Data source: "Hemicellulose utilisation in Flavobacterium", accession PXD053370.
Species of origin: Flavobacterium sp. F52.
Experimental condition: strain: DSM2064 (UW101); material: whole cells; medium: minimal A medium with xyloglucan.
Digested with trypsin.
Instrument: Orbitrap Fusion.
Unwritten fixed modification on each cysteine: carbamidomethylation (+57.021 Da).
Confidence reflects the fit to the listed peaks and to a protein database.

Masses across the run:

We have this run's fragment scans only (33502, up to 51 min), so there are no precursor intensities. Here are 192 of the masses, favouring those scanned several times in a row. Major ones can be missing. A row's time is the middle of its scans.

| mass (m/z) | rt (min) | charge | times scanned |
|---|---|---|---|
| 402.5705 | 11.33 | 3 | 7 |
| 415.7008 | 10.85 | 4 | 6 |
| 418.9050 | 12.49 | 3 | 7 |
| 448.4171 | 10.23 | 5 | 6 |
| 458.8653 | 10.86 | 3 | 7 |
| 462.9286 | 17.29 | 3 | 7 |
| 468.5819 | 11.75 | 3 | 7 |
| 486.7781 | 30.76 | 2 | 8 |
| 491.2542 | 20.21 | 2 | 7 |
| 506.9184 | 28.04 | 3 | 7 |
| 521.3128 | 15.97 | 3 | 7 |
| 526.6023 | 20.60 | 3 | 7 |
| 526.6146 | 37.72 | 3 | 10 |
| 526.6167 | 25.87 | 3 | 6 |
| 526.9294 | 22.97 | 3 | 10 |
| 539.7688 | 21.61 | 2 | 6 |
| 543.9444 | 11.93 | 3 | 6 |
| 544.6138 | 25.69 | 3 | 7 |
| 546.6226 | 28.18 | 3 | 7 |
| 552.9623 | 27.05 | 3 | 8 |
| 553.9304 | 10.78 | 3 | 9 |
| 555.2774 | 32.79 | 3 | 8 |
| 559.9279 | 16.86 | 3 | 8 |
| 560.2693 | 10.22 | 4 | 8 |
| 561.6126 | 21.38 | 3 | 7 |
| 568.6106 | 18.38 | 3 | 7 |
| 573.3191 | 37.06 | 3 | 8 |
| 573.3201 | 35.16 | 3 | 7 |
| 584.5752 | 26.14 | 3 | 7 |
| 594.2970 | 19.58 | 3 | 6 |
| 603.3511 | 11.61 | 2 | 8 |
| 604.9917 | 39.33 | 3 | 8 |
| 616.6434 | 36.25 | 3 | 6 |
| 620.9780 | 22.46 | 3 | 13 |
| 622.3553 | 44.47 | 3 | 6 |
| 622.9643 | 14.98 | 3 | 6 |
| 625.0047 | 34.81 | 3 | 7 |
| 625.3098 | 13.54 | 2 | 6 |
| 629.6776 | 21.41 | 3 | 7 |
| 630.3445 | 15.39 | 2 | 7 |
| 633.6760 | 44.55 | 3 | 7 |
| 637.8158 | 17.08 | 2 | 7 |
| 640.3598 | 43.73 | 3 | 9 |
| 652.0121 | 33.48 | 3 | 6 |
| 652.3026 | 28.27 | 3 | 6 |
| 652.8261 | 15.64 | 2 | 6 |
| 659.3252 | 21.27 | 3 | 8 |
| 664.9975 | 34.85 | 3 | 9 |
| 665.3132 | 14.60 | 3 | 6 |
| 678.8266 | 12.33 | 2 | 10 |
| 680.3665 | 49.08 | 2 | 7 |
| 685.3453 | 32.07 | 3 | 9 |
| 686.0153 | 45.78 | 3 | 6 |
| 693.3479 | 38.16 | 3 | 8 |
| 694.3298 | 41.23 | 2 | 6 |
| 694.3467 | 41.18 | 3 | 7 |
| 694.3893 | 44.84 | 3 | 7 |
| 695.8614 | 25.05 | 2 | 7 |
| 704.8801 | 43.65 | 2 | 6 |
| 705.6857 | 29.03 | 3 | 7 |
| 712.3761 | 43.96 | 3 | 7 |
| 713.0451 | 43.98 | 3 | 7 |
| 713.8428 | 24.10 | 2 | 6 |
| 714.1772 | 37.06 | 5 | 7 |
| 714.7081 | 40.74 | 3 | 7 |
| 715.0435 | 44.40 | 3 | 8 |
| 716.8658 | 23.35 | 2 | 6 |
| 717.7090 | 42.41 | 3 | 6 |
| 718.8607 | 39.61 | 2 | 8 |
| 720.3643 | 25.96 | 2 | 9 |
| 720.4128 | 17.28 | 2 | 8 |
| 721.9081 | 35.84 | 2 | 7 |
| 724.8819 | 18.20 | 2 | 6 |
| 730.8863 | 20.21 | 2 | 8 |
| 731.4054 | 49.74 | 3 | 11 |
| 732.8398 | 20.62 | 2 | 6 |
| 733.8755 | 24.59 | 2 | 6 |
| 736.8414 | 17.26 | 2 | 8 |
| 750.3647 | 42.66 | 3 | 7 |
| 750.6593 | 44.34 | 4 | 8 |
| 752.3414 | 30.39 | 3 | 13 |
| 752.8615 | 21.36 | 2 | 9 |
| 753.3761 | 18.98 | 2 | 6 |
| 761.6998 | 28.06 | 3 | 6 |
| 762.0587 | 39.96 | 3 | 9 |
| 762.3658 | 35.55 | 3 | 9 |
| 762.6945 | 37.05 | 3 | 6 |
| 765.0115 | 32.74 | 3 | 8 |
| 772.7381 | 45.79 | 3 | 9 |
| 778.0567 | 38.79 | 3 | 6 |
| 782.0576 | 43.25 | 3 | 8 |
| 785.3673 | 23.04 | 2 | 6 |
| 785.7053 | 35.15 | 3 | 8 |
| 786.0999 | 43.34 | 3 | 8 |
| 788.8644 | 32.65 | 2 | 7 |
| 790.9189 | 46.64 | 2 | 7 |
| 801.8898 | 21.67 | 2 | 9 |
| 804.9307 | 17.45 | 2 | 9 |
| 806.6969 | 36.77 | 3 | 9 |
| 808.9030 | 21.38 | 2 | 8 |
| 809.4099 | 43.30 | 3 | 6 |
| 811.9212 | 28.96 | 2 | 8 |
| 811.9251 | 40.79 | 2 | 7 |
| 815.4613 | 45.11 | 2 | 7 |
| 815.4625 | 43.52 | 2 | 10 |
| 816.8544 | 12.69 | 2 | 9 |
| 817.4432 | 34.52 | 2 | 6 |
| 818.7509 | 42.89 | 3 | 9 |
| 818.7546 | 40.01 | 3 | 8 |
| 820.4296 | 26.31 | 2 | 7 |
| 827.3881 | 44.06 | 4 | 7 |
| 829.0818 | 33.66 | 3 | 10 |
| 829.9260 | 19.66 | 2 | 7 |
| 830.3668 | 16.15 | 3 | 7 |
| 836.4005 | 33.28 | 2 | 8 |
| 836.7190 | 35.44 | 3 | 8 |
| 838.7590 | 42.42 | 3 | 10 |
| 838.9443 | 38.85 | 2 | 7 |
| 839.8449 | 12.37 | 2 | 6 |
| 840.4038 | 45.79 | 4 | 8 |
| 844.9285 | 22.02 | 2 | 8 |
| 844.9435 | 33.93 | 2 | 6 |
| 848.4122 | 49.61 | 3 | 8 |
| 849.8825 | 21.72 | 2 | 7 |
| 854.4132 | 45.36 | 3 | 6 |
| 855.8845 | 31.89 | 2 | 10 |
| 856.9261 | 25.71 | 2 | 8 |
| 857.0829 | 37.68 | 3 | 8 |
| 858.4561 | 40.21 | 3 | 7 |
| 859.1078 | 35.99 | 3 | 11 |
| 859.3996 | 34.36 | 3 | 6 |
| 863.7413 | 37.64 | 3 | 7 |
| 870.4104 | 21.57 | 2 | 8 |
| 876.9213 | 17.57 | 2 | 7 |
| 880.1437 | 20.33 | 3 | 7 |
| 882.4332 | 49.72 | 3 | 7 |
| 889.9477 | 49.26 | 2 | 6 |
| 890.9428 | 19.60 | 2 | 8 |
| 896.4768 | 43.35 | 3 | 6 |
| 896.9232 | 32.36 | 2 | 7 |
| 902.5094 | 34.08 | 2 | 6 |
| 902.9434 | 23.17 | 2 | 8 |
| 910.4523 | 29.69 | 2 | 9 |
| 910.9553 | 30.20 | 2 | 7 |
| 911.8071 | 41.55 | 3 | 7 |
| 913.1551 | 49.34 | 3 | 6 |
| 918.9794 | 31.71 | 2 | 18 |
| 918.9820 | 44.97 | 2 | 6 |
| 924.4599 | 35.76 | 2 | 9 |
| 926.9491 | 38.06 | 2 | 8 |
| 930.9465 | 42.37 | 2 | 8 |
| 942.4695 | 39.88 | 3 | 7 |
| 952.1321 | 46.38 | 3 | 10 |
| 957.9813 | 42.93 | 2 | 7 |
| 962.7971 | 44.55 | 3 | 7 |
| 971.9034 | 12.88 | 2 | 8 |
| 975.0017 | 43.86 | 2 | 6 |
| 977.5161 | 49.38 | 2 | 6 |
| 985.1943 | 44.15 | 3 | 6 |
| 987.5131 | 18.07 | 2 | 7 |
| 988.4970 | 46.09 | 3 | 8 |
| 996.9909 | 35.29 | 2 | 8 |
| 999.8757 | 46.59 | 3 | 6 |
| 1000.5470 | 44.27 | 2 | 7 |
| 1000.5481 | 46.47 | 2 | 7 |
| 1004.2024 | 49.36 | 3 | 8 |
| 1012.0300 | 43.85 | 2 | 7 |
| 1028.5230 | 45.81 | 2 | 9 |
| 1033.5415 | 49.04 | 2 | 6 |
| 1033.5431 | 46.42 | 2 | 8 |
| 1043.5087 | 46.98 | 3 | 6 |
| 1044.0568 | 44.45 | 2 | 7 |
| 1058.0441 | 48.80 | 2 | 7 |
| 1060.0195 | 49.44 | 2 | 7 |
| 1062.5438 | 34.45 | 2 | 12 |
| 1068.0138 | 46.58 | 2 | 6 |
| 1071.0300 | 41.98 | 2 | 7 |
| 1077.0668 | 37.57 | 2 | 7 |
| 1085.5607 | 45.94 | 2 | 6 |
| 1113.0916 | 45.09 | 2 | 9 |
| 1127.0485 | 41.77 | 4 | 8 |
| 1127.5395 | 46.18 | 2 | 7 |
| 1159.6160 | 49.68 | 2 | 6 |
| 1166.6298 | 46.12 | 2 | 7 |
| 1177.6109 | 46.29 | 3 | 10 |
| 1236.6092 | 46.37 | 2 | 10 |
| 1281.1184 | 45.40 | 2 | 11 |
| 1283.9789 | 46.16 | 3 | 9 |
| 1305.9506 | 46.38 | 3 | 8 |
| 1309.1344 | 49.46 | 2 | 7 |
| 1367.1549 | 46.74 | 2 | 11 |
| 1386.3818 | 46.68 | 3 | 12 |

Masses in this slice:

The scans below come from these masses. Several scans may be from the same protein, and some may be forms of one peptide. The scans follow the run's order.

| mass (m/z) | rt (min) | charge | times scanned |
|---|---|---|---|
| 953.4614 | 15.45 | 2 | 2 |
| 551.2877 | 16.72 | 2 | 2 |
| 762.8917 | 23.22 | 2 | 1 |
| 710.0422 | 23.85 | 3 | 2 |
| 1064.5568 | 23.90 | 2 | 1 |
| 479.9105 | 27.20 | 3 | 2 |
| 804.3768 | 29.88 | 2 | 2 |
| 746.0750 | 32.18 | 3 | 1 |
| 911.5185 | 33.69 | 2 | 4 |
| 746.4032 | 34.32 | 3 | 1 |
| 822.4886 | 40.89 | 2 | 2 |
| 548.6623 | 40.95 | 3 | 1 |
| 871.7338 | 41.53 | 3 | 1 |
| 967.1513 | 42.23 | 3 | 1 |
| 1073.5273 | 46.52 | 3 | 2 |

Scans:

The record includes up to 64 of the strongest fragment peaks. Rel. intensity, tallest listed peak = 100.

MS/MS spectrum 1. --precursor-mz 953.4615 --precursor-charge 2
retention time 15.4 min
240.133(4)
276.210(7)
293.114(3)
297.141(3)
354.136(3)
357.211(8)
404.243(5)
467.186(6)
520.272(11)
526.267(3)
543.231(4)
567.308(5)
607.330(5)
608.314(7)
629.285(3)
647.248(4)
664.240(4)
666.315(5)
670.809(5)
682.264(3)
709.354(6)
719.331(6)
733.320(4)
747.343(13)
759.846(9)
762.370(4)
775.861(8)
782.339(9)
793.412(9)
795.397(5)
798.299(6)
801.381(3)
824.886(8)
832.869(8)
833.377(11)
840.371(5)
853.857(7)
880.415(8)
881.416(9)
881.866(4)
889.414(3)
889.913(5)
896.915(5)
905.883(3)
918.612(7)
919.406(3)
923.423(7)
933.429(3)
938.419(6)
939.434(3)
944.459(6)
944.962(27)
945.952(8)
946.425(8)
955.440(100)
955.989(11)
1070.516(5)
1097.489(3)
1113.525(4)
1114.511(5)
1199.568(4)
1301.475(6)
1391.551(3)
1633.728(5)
Match: IKDYSTQNYPEYEKK
Probability correct: 99%
Fragment assignments: 357.211 -> b3 | 404.243 -> y3 | 520.272 -> b4 | 567.308 -> y4 | 793.412 -> y6 | 832.869 -> y13(2+) | 833.377 -> y13(2+)+i | 880.415 -> b14(2+) | 896.915 -> y14(2+) | 933.429 -> b8-NH3 | 939.434 -> y7-NH3 | 944.459 -> parent-H2O(2+) | 944.962 -> parent-NH3(2+) | 1070.516 -> y8 | 1113.525 -> b9

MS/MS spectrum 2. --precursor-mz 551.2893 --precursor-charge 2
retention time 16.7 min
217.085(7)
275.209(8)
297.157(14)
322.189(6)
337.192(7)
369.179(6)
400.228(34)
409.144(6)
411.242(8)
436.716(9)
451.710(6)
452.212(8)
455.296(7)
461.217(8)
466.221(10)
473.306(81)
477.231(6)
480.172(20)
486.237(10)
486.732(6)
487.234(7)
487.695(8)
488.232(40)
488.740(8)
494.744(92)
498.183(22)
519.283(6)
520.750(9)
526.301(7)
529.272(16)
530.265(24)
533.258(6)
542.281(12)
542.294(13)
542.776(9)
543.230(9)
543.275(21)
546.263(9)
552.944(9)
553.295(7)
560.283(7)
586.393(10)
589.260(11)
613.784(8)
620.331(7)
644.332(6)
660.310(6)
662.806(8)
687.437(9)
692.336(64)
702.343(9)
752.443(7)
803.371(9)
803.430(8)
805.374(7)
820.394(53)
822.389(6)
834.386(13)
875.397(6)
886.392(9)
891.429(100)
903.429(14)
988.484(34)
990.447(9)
Match: LPAQYEPQR
Probability correct: 99%
Fragment assignments: 297.157 -> int PAQ | 400.228 -> y3 | 486.237 -> y8-NH3(2+) | 494.744 -> y8(2+) | 529.272 -> y4 | 542.281 -> parent-H2O(2+) | 542.776 -> parent-NH3(2+) | 589.260 -> int PAQYE | 692.336 -> y5 | 702.343 -> b6 | 803.371 -> y6-NH3 | 820.394 -> y6 | 891.429 -> y7 | 988.484 -> y8

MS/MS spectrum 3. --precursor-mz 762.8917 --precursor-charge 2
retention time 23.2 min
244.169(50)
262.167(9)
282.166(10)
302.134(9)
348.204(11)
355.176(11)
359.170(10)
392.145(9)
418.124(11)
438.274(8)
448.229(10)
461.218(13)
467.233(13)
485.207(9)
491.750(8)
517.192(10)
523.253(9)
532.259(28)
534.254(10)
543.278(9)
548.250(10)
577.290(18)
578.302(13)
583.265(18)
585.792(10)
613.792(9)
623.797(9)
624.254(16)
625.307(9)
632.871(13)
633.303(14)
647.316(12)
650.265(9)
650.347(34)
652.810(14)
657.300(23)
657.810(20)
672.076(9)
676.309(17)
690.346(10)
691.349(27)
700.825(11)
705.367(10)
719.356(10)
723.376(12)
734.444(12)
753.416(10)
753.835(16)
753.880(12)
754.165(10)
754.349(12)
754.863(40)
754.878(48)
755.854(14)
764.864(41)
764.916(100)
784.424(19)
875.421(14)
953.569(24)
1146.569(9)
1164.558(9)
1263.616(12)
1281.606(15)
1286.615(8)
Match: KGSGMATEIGYSVPK
Probability correct: 90%
Fragment assignments: 244.169 -> y2 | 302.134 -> int ATE | 461.218 -> b5 | 532.259 -> b6 | 548.250 -> b11(2+) | 583.265 -> b12-NH3(2+) | 633.303 -> b7 | 650.347 -> y6 | 753.880 -> parent-H2O(2+) | 875.421 -> b9 | 1164.558 -> b12-H2O | 1263.616 -> b13-H2O | 1281.606 -> b13

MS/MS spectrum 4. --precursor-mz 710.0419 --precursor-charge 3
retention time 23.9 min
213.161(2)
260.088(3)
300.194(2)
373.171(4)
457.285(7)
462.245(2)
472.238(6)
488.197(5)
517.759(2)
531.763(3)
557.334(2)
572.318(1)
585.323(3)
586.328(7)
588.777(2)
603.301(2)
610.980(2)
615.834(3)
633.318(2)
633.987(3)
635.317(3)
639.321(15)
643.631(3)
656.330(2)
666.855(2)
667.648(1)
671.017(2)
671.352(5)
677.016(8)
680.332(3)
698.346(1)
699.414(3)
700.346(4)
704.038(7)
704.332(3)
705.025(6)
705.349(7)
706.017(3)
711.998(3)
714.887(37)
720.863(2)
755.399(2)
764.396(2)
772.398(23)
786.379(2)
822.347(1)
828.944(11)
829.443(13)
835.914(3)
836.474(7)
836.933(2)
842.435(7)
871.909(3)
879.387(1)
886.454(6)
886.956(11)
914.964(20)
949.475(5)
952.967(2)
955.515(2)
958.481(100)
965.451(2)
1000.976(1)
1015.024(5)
Match: VISGDIDPTSGHIHLEPGKR
Probability correct: 99%
Fragment assignments: 213.161 -> b2 | 260.088 -> int SGD | 300.194 -> b3 | 373.171 -> int ISGD | 457.285 -> y4 | 472.238 -> b5 | 572.318 -> y10(2+) | 585.323 -> b6 | 586.328 -> y5 | 615.834 -> y11(2+) | 639.321 -> y18(3+) | 677.016 -> y19(3+) | 699.414 -> y6 | 700.346 -> b7 | 704.038 -> parent-H2O(3+) | 714.887 -> y13(2+) | 772.398 -> y14(2+) | 828.944 -> y15(2+) | 829.443 -> y15(2+)+i | 836.474 -> y7 | 886.454 -> y16(2+) | 886.956 -> y16(2+)+i | 914.964 -> y17(2+) | 949.475 -> y18-H2O(2+) | 958.481 -> y18(2+) | 1015.024 -> y19(2+)
Likely interfering peptide: INPHVMAGGNANISVGHIDSK (3+, m/z 711.03): 462.245 -> b4 | 656.330 -> y6 | 755.399 -> y7 | 842.435 -> y8 | 955.515 -> y9

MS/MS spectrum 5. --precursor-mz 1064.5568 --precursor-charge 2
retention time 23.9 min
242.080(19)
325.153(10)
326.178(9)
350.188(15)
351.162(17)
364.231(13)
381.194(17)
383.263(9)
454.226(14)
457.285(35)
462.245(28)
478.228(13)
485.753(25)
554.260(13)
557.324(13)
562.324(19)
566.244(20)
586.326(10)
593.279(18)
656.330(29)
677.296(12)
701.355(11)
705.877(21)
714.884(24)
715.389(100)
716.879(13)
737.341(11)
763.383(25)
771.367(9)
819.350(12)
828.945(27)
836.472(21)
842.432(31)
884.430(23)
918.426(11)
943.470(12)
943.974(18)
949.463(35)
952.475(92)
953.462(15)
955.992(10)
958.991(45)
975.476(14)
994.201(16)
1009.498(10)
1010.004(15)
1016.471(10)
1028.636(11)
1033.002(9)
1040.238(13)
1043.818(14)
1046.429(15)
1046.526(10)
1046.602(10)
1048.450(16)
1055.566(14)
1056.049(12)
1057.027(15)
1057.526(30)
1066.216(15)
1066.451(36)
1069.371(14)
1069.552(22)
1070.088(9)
The same neutral mass as scan 4, at another charge and at about the same time. Shared peaks include scan 4's y4, y5, y7, y13(2+) and y15(2+).
Match: VISGDIDPTSGHIHLEPGKR
Probability correct: 90%
Fragment assignments: 454.226 -> b5-H2O | 457.285 -> y4 | 586.326 -> y5 | 705.877 -> y13-H2O(2+) | 714.884 -> y13(2+) | 828.945 -> y15(2+) | 836.472 -> y7 | 949.463 -> y18-H2O(2+) | 1056.049 -> parent-NH3(2+)

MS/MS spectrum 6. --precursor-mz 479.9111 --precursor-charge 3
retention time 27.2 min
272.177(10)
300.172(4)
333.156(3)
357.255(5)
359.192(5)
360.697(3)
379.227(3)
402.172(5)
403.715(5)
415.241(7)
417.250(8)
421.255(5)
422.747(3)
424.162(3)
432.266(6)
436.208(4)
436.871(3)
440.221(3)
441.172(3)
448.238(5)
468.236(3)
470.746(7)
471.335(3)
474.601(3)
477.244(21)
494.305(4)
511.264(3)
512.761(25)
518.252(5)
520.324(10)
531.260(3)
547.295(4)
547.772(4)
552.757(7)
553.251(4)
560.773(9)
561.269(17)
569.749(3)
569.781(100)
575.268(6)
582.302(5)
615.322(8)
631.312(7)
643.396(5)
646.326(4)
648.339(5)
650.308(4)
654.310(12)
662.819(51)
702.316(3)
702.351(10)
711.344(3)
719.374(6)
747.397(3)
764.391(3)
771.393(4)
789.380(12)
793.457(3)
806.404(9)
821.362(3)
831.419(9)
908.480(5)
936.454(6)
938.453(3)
Match: LWNAFSATDTRR
Probability correct: 99%
Fragment assignments: 272.177 -> a2 | 300.172 -> b2 | 333.156 -> int NAF | 403.715 -> y7(2+) | 415.241 -> y3-NH3 | 432.266 -> y3 | 468.236 -> y8-H2O(2+) | 477.244 -> y8(2+) | 512.761 -> y9(2+) | 547.295 -> y4 | 560.773 -> y10-H2O(2+) | 561.269 -> y10-NH3(2+) | 569.781 -> y10(2+) | 631.312 -> y5-NH3 | 648.339 -> y5 | 654.310 -> y11-NH3(2+) | 662.819 -> y11(2+) | 702.316 -> b6-NH3 | 702.351 -> y6-NH3 | 719.374 -> y6 | 789.380 -> y7-NH3 | 806.404 -> y7 | 936.454 -> y8-NH3

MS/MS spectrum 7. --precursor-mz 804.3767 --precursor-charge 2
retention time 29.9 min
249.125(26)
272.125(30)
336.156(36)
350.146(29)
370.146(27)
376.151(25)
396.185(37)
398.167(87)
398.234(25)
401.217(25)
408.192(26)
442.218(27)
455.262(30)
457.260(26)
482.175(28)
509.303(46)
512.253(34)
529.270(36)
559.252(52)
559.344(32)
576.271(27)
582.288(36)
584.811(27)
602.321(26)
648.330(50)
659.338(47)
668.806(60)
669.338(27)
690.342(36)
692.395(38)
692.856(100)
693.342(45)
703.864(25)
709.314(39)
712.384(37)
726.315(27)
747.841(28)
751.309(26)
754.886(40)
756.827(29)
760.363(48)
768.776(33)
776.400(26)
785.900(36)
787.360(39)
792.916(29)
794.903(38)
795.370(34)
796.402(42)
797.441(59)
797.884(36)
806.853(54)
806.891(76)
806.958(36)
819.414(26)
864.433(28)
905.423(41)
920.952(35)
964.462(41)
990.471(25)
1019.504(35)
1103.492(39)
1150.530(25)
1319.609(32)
Match: AAEFGNINTNWQDK
Probability correct: 60%
Other possibilities: other 40%
Fragment assignments: 272.125 -> b3 | 559.252 -> y4-NH3 | 576.271 -> y4 | 668.806 -> y11(2+) | 795.370 -> parent-H2O(2+) | 905.423 -> y7 | 1319.609 -> y11-NH3

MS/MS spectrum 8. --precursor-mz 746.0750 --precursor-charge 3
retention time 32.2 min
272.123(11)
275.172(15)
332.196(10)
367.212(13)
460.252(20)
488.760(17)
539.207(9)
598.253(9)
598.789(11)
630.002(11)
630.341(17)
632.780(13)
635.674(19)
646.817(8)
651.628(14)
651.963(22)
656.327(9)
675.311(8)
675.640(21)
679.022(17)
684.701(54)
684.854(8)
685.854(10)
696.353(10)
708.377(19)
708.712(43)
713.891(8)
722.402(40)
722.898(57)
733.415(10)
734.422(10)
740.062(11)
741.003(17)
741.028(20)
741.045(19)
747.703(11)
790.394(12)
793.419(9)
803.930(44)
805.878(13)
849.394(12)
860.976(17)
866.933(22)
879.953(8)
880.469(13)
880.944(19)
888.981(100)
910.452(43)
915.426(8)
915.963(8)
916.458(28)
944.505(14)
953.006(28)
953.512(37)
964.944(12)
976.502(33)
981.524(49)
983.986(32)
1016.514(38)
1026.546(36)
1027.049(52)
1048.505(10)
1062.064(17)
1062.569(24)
Match: IAFQGLYPNKKPQLTFDQK
Probability correct: 90%
Fragment assignments: 275.172 -> y2 | 332.196 -> b3 | 460.252 -> b4 | 488.760 -> y8(2+) | 635.674 -> y16(3+) | 684.701 -> y17(3+) | 708.377 -> y18(3+) | 708.712 -> y18(3+)+i | 713.891 -> y12-NH3(2+) | 722.402 -> y12(2+) | 722.898 -> y12(2+)+i | 734.422 -> b13-H2O(2+) | 740.062 -> parent-H2O(3+) | 793.419 -> b7 | 803.930 -> y13(2+) | 880.469 -> y15-NH3(2+) | 888.981 -> y15(2+) | 944.505 -> y16-NH3(2+) | 953.006 -> y16(2+) | 953.512 -> y16(2+)+i | 976.502 -> y8 | 981.524 -> b17(2+) | 1026.546 -> y17(2+) | 1027.049 -> y17(2+)+i | 1062.064 -> y18(2+) | 1062.569 -> y18(2+)+i

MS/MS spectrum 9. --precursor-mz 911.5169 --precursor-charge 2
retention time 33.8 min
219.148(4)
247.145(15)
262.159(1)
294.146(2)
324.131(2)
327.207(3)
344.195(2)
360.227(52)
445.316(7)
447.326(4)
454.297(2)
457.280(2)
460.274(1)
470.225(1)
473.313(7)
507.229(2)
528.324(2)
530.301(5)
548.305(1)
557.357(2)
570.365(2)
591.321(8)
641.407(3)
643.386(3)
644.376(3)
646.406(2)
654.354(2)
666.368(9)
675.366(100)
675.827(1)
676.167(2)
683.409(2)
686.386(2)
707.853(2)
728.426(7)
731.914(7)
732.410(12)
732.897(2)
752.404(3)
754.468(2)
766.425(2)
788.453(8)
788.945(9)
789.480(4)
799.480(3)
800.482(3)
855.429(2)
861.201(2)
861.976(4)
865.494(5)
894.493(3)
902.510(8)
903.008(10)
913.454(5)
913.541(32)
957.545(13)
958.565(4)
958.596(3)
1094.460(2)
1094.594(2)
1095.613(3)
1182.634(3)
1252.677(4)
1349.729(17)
Match: VFLIPASHGTGVIAGGAVR
Probability correct: 99%
Fragment assignments: 219.148 -> a2 | 247.145 -> b2 | 360.227 -> b3 | 445.316 -> a4 | 473.313 -> b4 | 530.301 -> y6 | 570.365 -> b5 | 591.321 -> y13(2+) | 641.407 -> b6 | 643.386 -> y7 | 666.368 -> y15-H2O(2+) | 675.366 -> y15(2+) | 728.426 -> b7 | 731.914 -> y16(2+) | 732.410 -> y16(2+)+i | 788.453 -> y17(2+) | 799.480 -> y9 | 861.976 -> y18(2+) | 865.494 -> b8 | 902.510 -> parent-H2O(2+) | 903.008 -> parent-NH3(2+) | 957.545 -> y11 | 1094.594 -> y12 | 1252.677 -> y14 | 1349.729 -> y15

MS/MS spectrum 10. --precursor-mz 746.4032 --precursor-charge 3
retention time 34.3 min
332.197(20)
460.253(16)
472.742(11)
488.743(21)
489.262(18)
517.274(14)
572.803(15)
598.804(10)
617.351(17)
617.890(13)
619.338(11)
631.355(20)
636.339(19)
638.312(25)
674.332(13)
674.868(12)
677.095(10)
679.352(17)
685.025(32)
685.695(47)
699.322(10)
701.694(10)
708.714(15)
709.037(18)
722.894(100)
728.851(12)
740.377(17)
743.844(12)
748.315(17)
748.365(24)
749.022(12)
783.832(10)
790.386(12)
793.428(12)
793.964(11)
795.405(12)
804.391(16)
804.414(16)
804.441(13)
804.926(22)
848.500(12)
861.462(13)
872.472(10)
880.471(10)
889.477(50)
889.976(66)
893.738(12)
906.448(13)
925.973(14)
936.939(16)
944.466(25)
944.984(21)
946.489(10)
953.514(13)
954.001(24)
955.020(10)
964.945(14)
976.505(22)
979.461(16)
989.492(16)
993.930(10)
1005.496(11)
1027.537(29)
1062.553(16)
Relative to scan 8, this peptide measures about 0.98 Da heavier. Shared peaks include scan 8's b3, b4, b7 and y8. Shifted by that mass, divided by the ion's charge: that scan's y12(2+) to 722.894, y13(2+) to 804.414, y15(2+) to 889.477, y16(2+) to 953.514, y17(3+) to 685.025.
Match: IAFQGLYPN(+0.98)KKPQLTFDQK
Probability correct: 95%
Fragment assignments: 332.197 -> b3 | 460.253 -> b4 | 517.274 -> b5 | 631.355 -> b11(2+) | 638.312 -> y5 | 685.025 -> y17(3+) | 722.894 -> y12(2+) | 793.428 -> b7 | 795.405 -> y13-H2O(2+) | 804.414 -> y13(2+) | 861.462 -> y7-H2O | 872.472 -> b8-H2O | 880.471 -> y15-H2O(2+) | 889.477 -> y15(2+) | 889.976 -> y15(2+)+i | 944.984 -> y16-NH3(2+) | 953.514 -> y16(2+) | 976.505 -> y8 | 1005.496 -> b9 | 1062.553 -> y18(2+)

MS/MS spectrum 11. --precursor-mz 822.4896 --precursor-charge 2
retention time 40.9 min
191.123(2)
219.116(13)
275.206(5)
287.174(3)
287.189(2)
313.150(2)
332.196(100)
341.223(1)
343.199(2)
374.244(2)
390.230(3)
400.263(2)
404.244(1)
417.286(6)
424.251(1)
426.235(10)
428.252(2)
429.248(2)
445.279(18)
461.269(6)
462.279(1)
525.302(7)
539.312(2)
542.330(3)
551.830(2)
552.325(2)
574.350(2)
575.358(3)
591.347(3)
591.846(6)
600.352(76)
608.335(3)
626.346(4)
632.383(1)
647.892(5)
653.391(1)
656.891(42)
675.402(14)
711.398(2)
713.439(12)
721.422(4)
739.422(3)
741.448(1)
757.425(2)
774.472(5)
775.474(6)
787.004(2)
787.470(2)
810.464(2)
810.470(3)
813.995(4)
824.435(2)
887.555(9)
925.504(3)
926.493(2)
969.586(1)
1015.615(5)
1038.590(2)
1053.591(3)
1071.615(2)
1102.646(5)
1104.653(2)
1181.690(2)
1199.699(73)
Match: AFLLPSQLVTIADKK
Probability correct: 99%
Fragment assignments: 219.116 -> b2 | 275.206 -> y2 | 313.150 -> int PSQ | 332.196 -> b3 | 374.244 -> int FLL | 390.230 -> y3 | 417.286 -> a4 | 426.235 -> int LPSQ | 428.252 -> int SQLV | 445.279 -> b4 | 461.269 -> y4 | 525.302 -> int PSQLV | 542.330 -> b5 | 551.830 -> y10(2+) | 574.350 -> y5 | 591.347 -> y11-H2O(2+) | 591.846 -> y11-NH3(2+) | 600.352 -> y11(2+) | 626.346 -> int PSQLVT | 647.892 -> y12-H2O(2+) | 656.891 -> y12(2+) | 675.402 -> y6 | 713.439 -> y13(2+) | 739.422 -> b7-H2O | 757.425 -> b7 | 774.472 -> y7 | 887.555 -> y8 | 969.586 -> b9 | 1015.615 -> y9 | 1053.591 -> b10-NH3 | 1102.646 -> y10 | 1181.690 -> y11-H2O | 1199.699 -> y11

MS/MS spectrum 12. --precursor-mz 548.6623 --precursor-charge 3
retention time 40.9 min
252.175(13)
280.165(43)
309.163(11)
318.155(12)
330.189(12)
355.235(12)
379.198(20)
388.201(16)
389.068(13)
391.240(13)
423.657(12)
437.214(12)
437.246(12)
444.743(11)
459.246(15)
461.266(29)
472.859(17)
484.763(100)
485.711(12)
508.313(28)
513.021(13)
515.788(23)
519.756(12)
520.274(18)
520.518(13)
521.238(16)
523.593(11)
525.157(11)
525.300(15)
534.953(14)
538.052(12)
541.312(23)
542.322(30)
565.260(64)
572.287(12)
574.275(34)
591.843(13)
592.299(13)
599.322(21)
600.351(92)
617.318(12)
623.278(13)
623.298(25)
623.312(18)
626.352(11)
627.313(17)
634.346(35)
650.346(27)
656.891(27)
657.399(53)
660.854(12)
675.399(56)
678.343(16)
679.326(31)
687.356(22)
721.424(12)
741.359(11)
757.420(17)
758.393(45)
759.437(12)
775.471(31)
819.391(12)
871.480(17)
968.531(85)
The same neutral mass as scan 11, at another charge and at about the same time. Recurring here: scan 11's b7, y4, y6, y11(2+) and y12(2+).
Match: AFLLPSQLVTIADKK
Probability correct: 90%
Fragment assignments: 461.266 -> y4 | 508.313 -> y9(2+) | 525.300 -> int PSQLV | 591.843 -> y11-NH3(2+) | 600.351 -> y11(2+) | 656.891 -> y12(2+) | 675.399 -> y6 | 757.420 -> b7

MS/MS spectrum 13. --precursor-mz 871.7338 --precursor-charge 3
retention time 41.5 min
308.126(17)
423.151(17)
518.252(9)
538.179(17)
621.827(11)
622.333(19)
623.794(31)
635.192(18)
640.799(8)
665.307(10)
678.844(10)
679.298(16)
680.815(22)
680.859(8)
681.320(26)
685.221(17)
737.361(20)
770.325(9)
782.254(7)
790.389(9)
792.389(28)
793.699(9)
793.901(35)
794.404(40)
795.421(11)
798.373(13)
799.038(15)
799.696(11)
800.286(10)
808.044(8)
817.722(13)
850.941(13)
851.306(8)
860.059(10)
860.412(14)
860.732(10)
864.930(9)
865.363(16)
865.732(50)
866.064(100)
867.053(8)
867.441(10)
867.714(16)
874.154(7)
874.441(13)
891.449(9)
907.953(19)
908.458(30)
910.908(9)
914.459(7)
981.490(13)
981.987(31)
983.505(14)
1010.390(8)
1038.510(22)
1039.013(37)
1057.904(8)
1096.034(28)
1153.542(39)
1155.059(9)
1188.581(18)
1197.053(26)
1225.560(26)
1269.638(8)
Match: YGSDDNFDIIINPDKGDMEIWR
Probability correct: 99%
Fragment assignments: 308.126 -> b3 | 423.151 -> b4 | 538.179 -> b5 | 623.794 -> y10(2+) | 635.192 -> b6-NH3 | 680.815 -> y11(2+) | 681.320 -> y11(2+)+i | 737.361 -> y12(2+) | 782.254 -> b7-NH3 | 793.901 -> y13(2+) | 794.404 -> y13(2+)+i | 798.373 -> y20(3+) | 865.732 -> parent-H2O(3+) | 866.064 -> parent-NH3(3+) | 907.953 -> y15(2+) | 908.458 -> y15(2+)+i | 981.490 -> y16(2+) | 981.987 -> y16(2+)+i | 1010.390 -> b9-NH3 | 1038.510 -> y17(2+) | 1039.013 -> y17(2+)+i | 1096.034 -> y18(2+) | 1153.542 -> y19(2+) | 1197.053 -> y20(2+) | 1225.560 -> y21(2+)

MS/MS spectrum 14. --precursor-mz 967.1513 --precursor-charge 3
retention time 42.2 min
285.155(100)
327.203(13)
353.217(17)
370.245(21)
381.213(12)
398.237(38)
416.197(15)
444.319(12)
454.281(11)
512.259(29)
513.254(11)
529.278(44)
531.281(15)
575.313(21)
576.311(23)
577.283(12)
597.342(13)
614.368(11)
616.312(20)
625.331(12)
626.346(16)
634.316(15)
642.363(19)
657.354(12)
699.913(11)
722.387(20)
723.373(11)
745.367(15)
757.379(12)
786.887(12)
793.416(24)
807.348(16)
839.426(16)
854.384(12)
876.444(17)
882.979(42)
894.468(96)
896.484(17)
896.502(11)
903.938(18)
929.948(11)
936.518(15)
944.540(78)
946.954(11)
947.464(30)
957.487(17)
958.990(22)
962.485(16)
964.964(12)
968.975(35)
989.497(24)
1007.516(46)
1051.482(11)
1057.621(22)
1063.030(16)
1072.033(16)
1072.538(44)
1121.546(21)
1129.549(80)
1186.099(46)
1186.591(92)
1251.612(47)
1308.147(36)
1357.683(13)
Match: ANVLMLDEPTNHLDLESITAFNNSLK
Probability correct: 99%
Fragment assignments: 285.155 -> b3 | 327.203 -> int NVL | 370.245 -> a4 | 381.213 -> b4-NH3 | 398.237 -> b4 | 512.259 -> b5-NH3 | 529.278 -> b5 | 575.313 -> y5 | 614.368 -> a6 | 625.331 -> b6-NH3 | 642.363 -> b6 | 722.387 -> y6 | 757.379 -> b7 | 793.416 -> y7 | 876.444 -> y8-H2O | 894.468 -> y8 | 946.954 -> b17(2+) | 958.990 -> y17(2+) | 1007.516 -> y18(2+) | 1063.030 -> y19-H2O(2+) | 1072.033 -> y19(2+) | 1129.549 -> y20(2+) | 1186.099 -> y21(2+) | 1186.591 -> y21(2+)+i | 1251.612 -> y22(2+) | 1308.147 -> y23(2+) | 1357.683 -> y24(2+)
Likely interfering peptide: GLYNSVELLGNTEVILAK (2+, m/z 967.03): 444.319 -> y4 | 634.316 -> b6 | 944.540 -> y9 | 1057.621 -> y10

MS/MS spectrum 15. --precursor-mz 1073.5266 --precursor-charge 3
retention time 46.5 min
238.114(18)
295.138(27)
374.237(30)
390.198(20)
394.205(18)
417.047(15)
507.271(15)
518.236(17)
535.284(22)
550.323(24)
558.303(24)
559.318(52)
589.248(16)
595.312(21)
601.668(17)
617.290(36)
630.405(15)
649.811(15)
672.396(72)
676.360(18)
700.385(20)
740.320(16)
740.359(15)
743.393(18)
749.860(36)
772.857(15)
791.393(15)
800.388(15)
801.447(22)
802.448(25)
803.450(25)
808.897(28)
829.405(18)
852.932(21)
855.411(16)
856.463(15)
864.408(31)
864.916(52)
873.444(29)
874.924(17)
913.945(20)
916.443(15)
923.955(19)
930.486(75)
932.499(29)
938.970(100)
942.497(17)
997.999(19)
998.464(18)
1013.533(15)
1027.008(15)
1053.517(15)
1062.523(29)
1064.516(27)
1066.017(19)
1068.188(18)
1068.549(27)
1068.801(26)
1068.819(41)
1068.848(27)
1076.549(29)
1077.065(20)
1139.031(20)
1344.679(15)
Match: EPGGVLFEIATDNPGFTVDESLEELGQNLK
Probability correct: 90%
Fragment assignments: 374.237 -> y3 | 390.198 -> int LFE | 535.284 -> b6-H2O | 559.318 -> y5 | 617.290 -> int PGFTVD | 672.396 -> y6 | 801.447 -> y7 | 829.405 -> b8 | 852.932 -> y15-NH3(2+) | 930.486 -> y8 | 942.497 -> b9 | 1013.533 -> b10 | 1139.031 -> y21(2+)

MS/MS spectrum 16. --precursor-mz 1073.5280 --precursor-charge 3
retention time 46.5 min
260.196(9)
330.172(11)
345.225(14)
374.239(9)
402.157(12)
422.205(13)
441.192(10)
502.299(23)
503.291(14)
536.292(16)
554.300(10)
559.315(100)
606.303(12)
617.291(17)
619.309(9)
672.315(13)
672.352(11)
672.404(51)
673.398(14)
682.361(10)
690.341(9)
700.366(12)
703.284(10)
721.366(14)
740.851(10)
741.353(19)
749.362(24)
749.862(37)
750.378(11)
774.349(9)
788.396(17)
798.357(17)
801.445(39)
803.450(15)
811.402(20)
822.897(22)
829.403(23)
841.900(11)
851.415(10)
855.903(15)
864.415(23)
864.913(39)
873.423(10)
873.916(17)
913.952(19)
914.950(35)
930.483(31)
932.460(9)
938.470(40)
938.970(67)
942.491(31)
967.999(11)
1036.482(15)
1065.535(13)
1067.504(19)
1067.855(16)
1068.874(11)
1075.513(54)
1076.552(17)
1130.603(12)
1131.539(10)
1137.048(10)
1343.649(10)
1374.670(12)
Same precursor as scan 15 and at about the same time. Recurring here: that scan's b8, b9, y3, y5, y6, y7 and y8.
Match: EPGGVLFEIATDNPGFTVDESLEELGQNLK
Probability correct: 90%
Fragment assignments: 260.196 -> y2 | 374.239 -> y3 | 422.205 -> b5-H2O | 502.299 -> y4 | 559.315 -> y5 | 617.291 -> int PGFTVD | 672.404 -> y6 | 682.361 -> b7-H2O | 700.366 -> b7 | 801.445 -> y7 | 811.402 -> b8-H2O | 829.403 -> b8 | 930.483 -> y8 | 938.470 -> y17(2+) | 938.970 -> y17(2+)+i | 942.491 -> b9 | 1067.855 -> parent-NH3(3+) | 1130.603 -> y10 | 1343.649 -> b13 | 1374.670 -> y12

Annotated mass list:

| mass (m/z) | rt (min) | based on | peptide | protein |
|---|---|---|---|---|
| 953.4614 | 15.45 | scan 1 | IKDYSTQNYPEYEKK | - |
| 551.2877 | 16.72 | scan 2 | LPAQYEPQR | mhqO |
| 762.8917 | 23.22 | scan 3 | KGSGMATEIGYSVPK | mhqO |
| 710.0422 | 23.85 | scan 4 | VISGDIDPTSGHIHLEPGKR | ATPase components of ABC transporters with duplicated ATPase domains (A0ABY0LSH1) |
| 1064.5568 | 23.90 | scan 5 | VISGDIDPTSGHIHLEPGKR | ATPase components of ABC transporters with duplicated ATPase domains (A0ABY0LSH1) |
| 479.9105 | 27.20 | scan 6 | LWNAFSATDTRR | - |
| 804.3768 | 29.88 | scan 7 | AAEFGNINTNWQDK (uncertain) | - |
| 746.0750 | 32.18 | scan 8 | IAFQGLYPNKKPQLTFDQK | - |
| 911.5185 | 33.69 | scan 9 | VFLIPASHGTGVIAGGAVR | rpsE |
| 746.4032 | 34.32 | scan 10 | IAFQGLYPN(+0.98)KKPQLTFDQK | - |
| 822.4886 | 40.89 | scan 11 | AFLLPSQLVTIADKK | - |
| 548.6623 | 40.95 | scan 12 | AFLLPSQLVTIADKK | - |
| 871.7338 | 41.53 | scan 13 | YGSDDNFDIIINPDKGDMEIWR | - |
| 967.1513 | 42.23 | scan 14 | ANVLMLDEPTNHLDLESITAFNNSLK | ATPase components of ABC transporters with duplicated ATPase domains (A0ABY0LSH1) |
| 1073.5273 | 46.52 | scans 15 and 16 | EPGGVLFEIATDNPGFTVDESLEELGQNLK | mhqO |

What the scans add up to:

- Scans 2, 3, 15 and 16: 3 peptides of Ring-cleaving dioxygenase MhqO (mhqO, A0AAC9D5D4, Flavobacterium anhuiense). These scans cover residues 75-89 and 263-301 of its 312 residues.
- Scans 4, 5 and 14: 2 peptides of ATPase components of ABC transporters with duplicated ATPase domains (SAMN02927916_2555, A0ABY0LSH1, Flavobacterium anhuiense). These scans cover residues 46-65 and 457-482 of its 539 residues.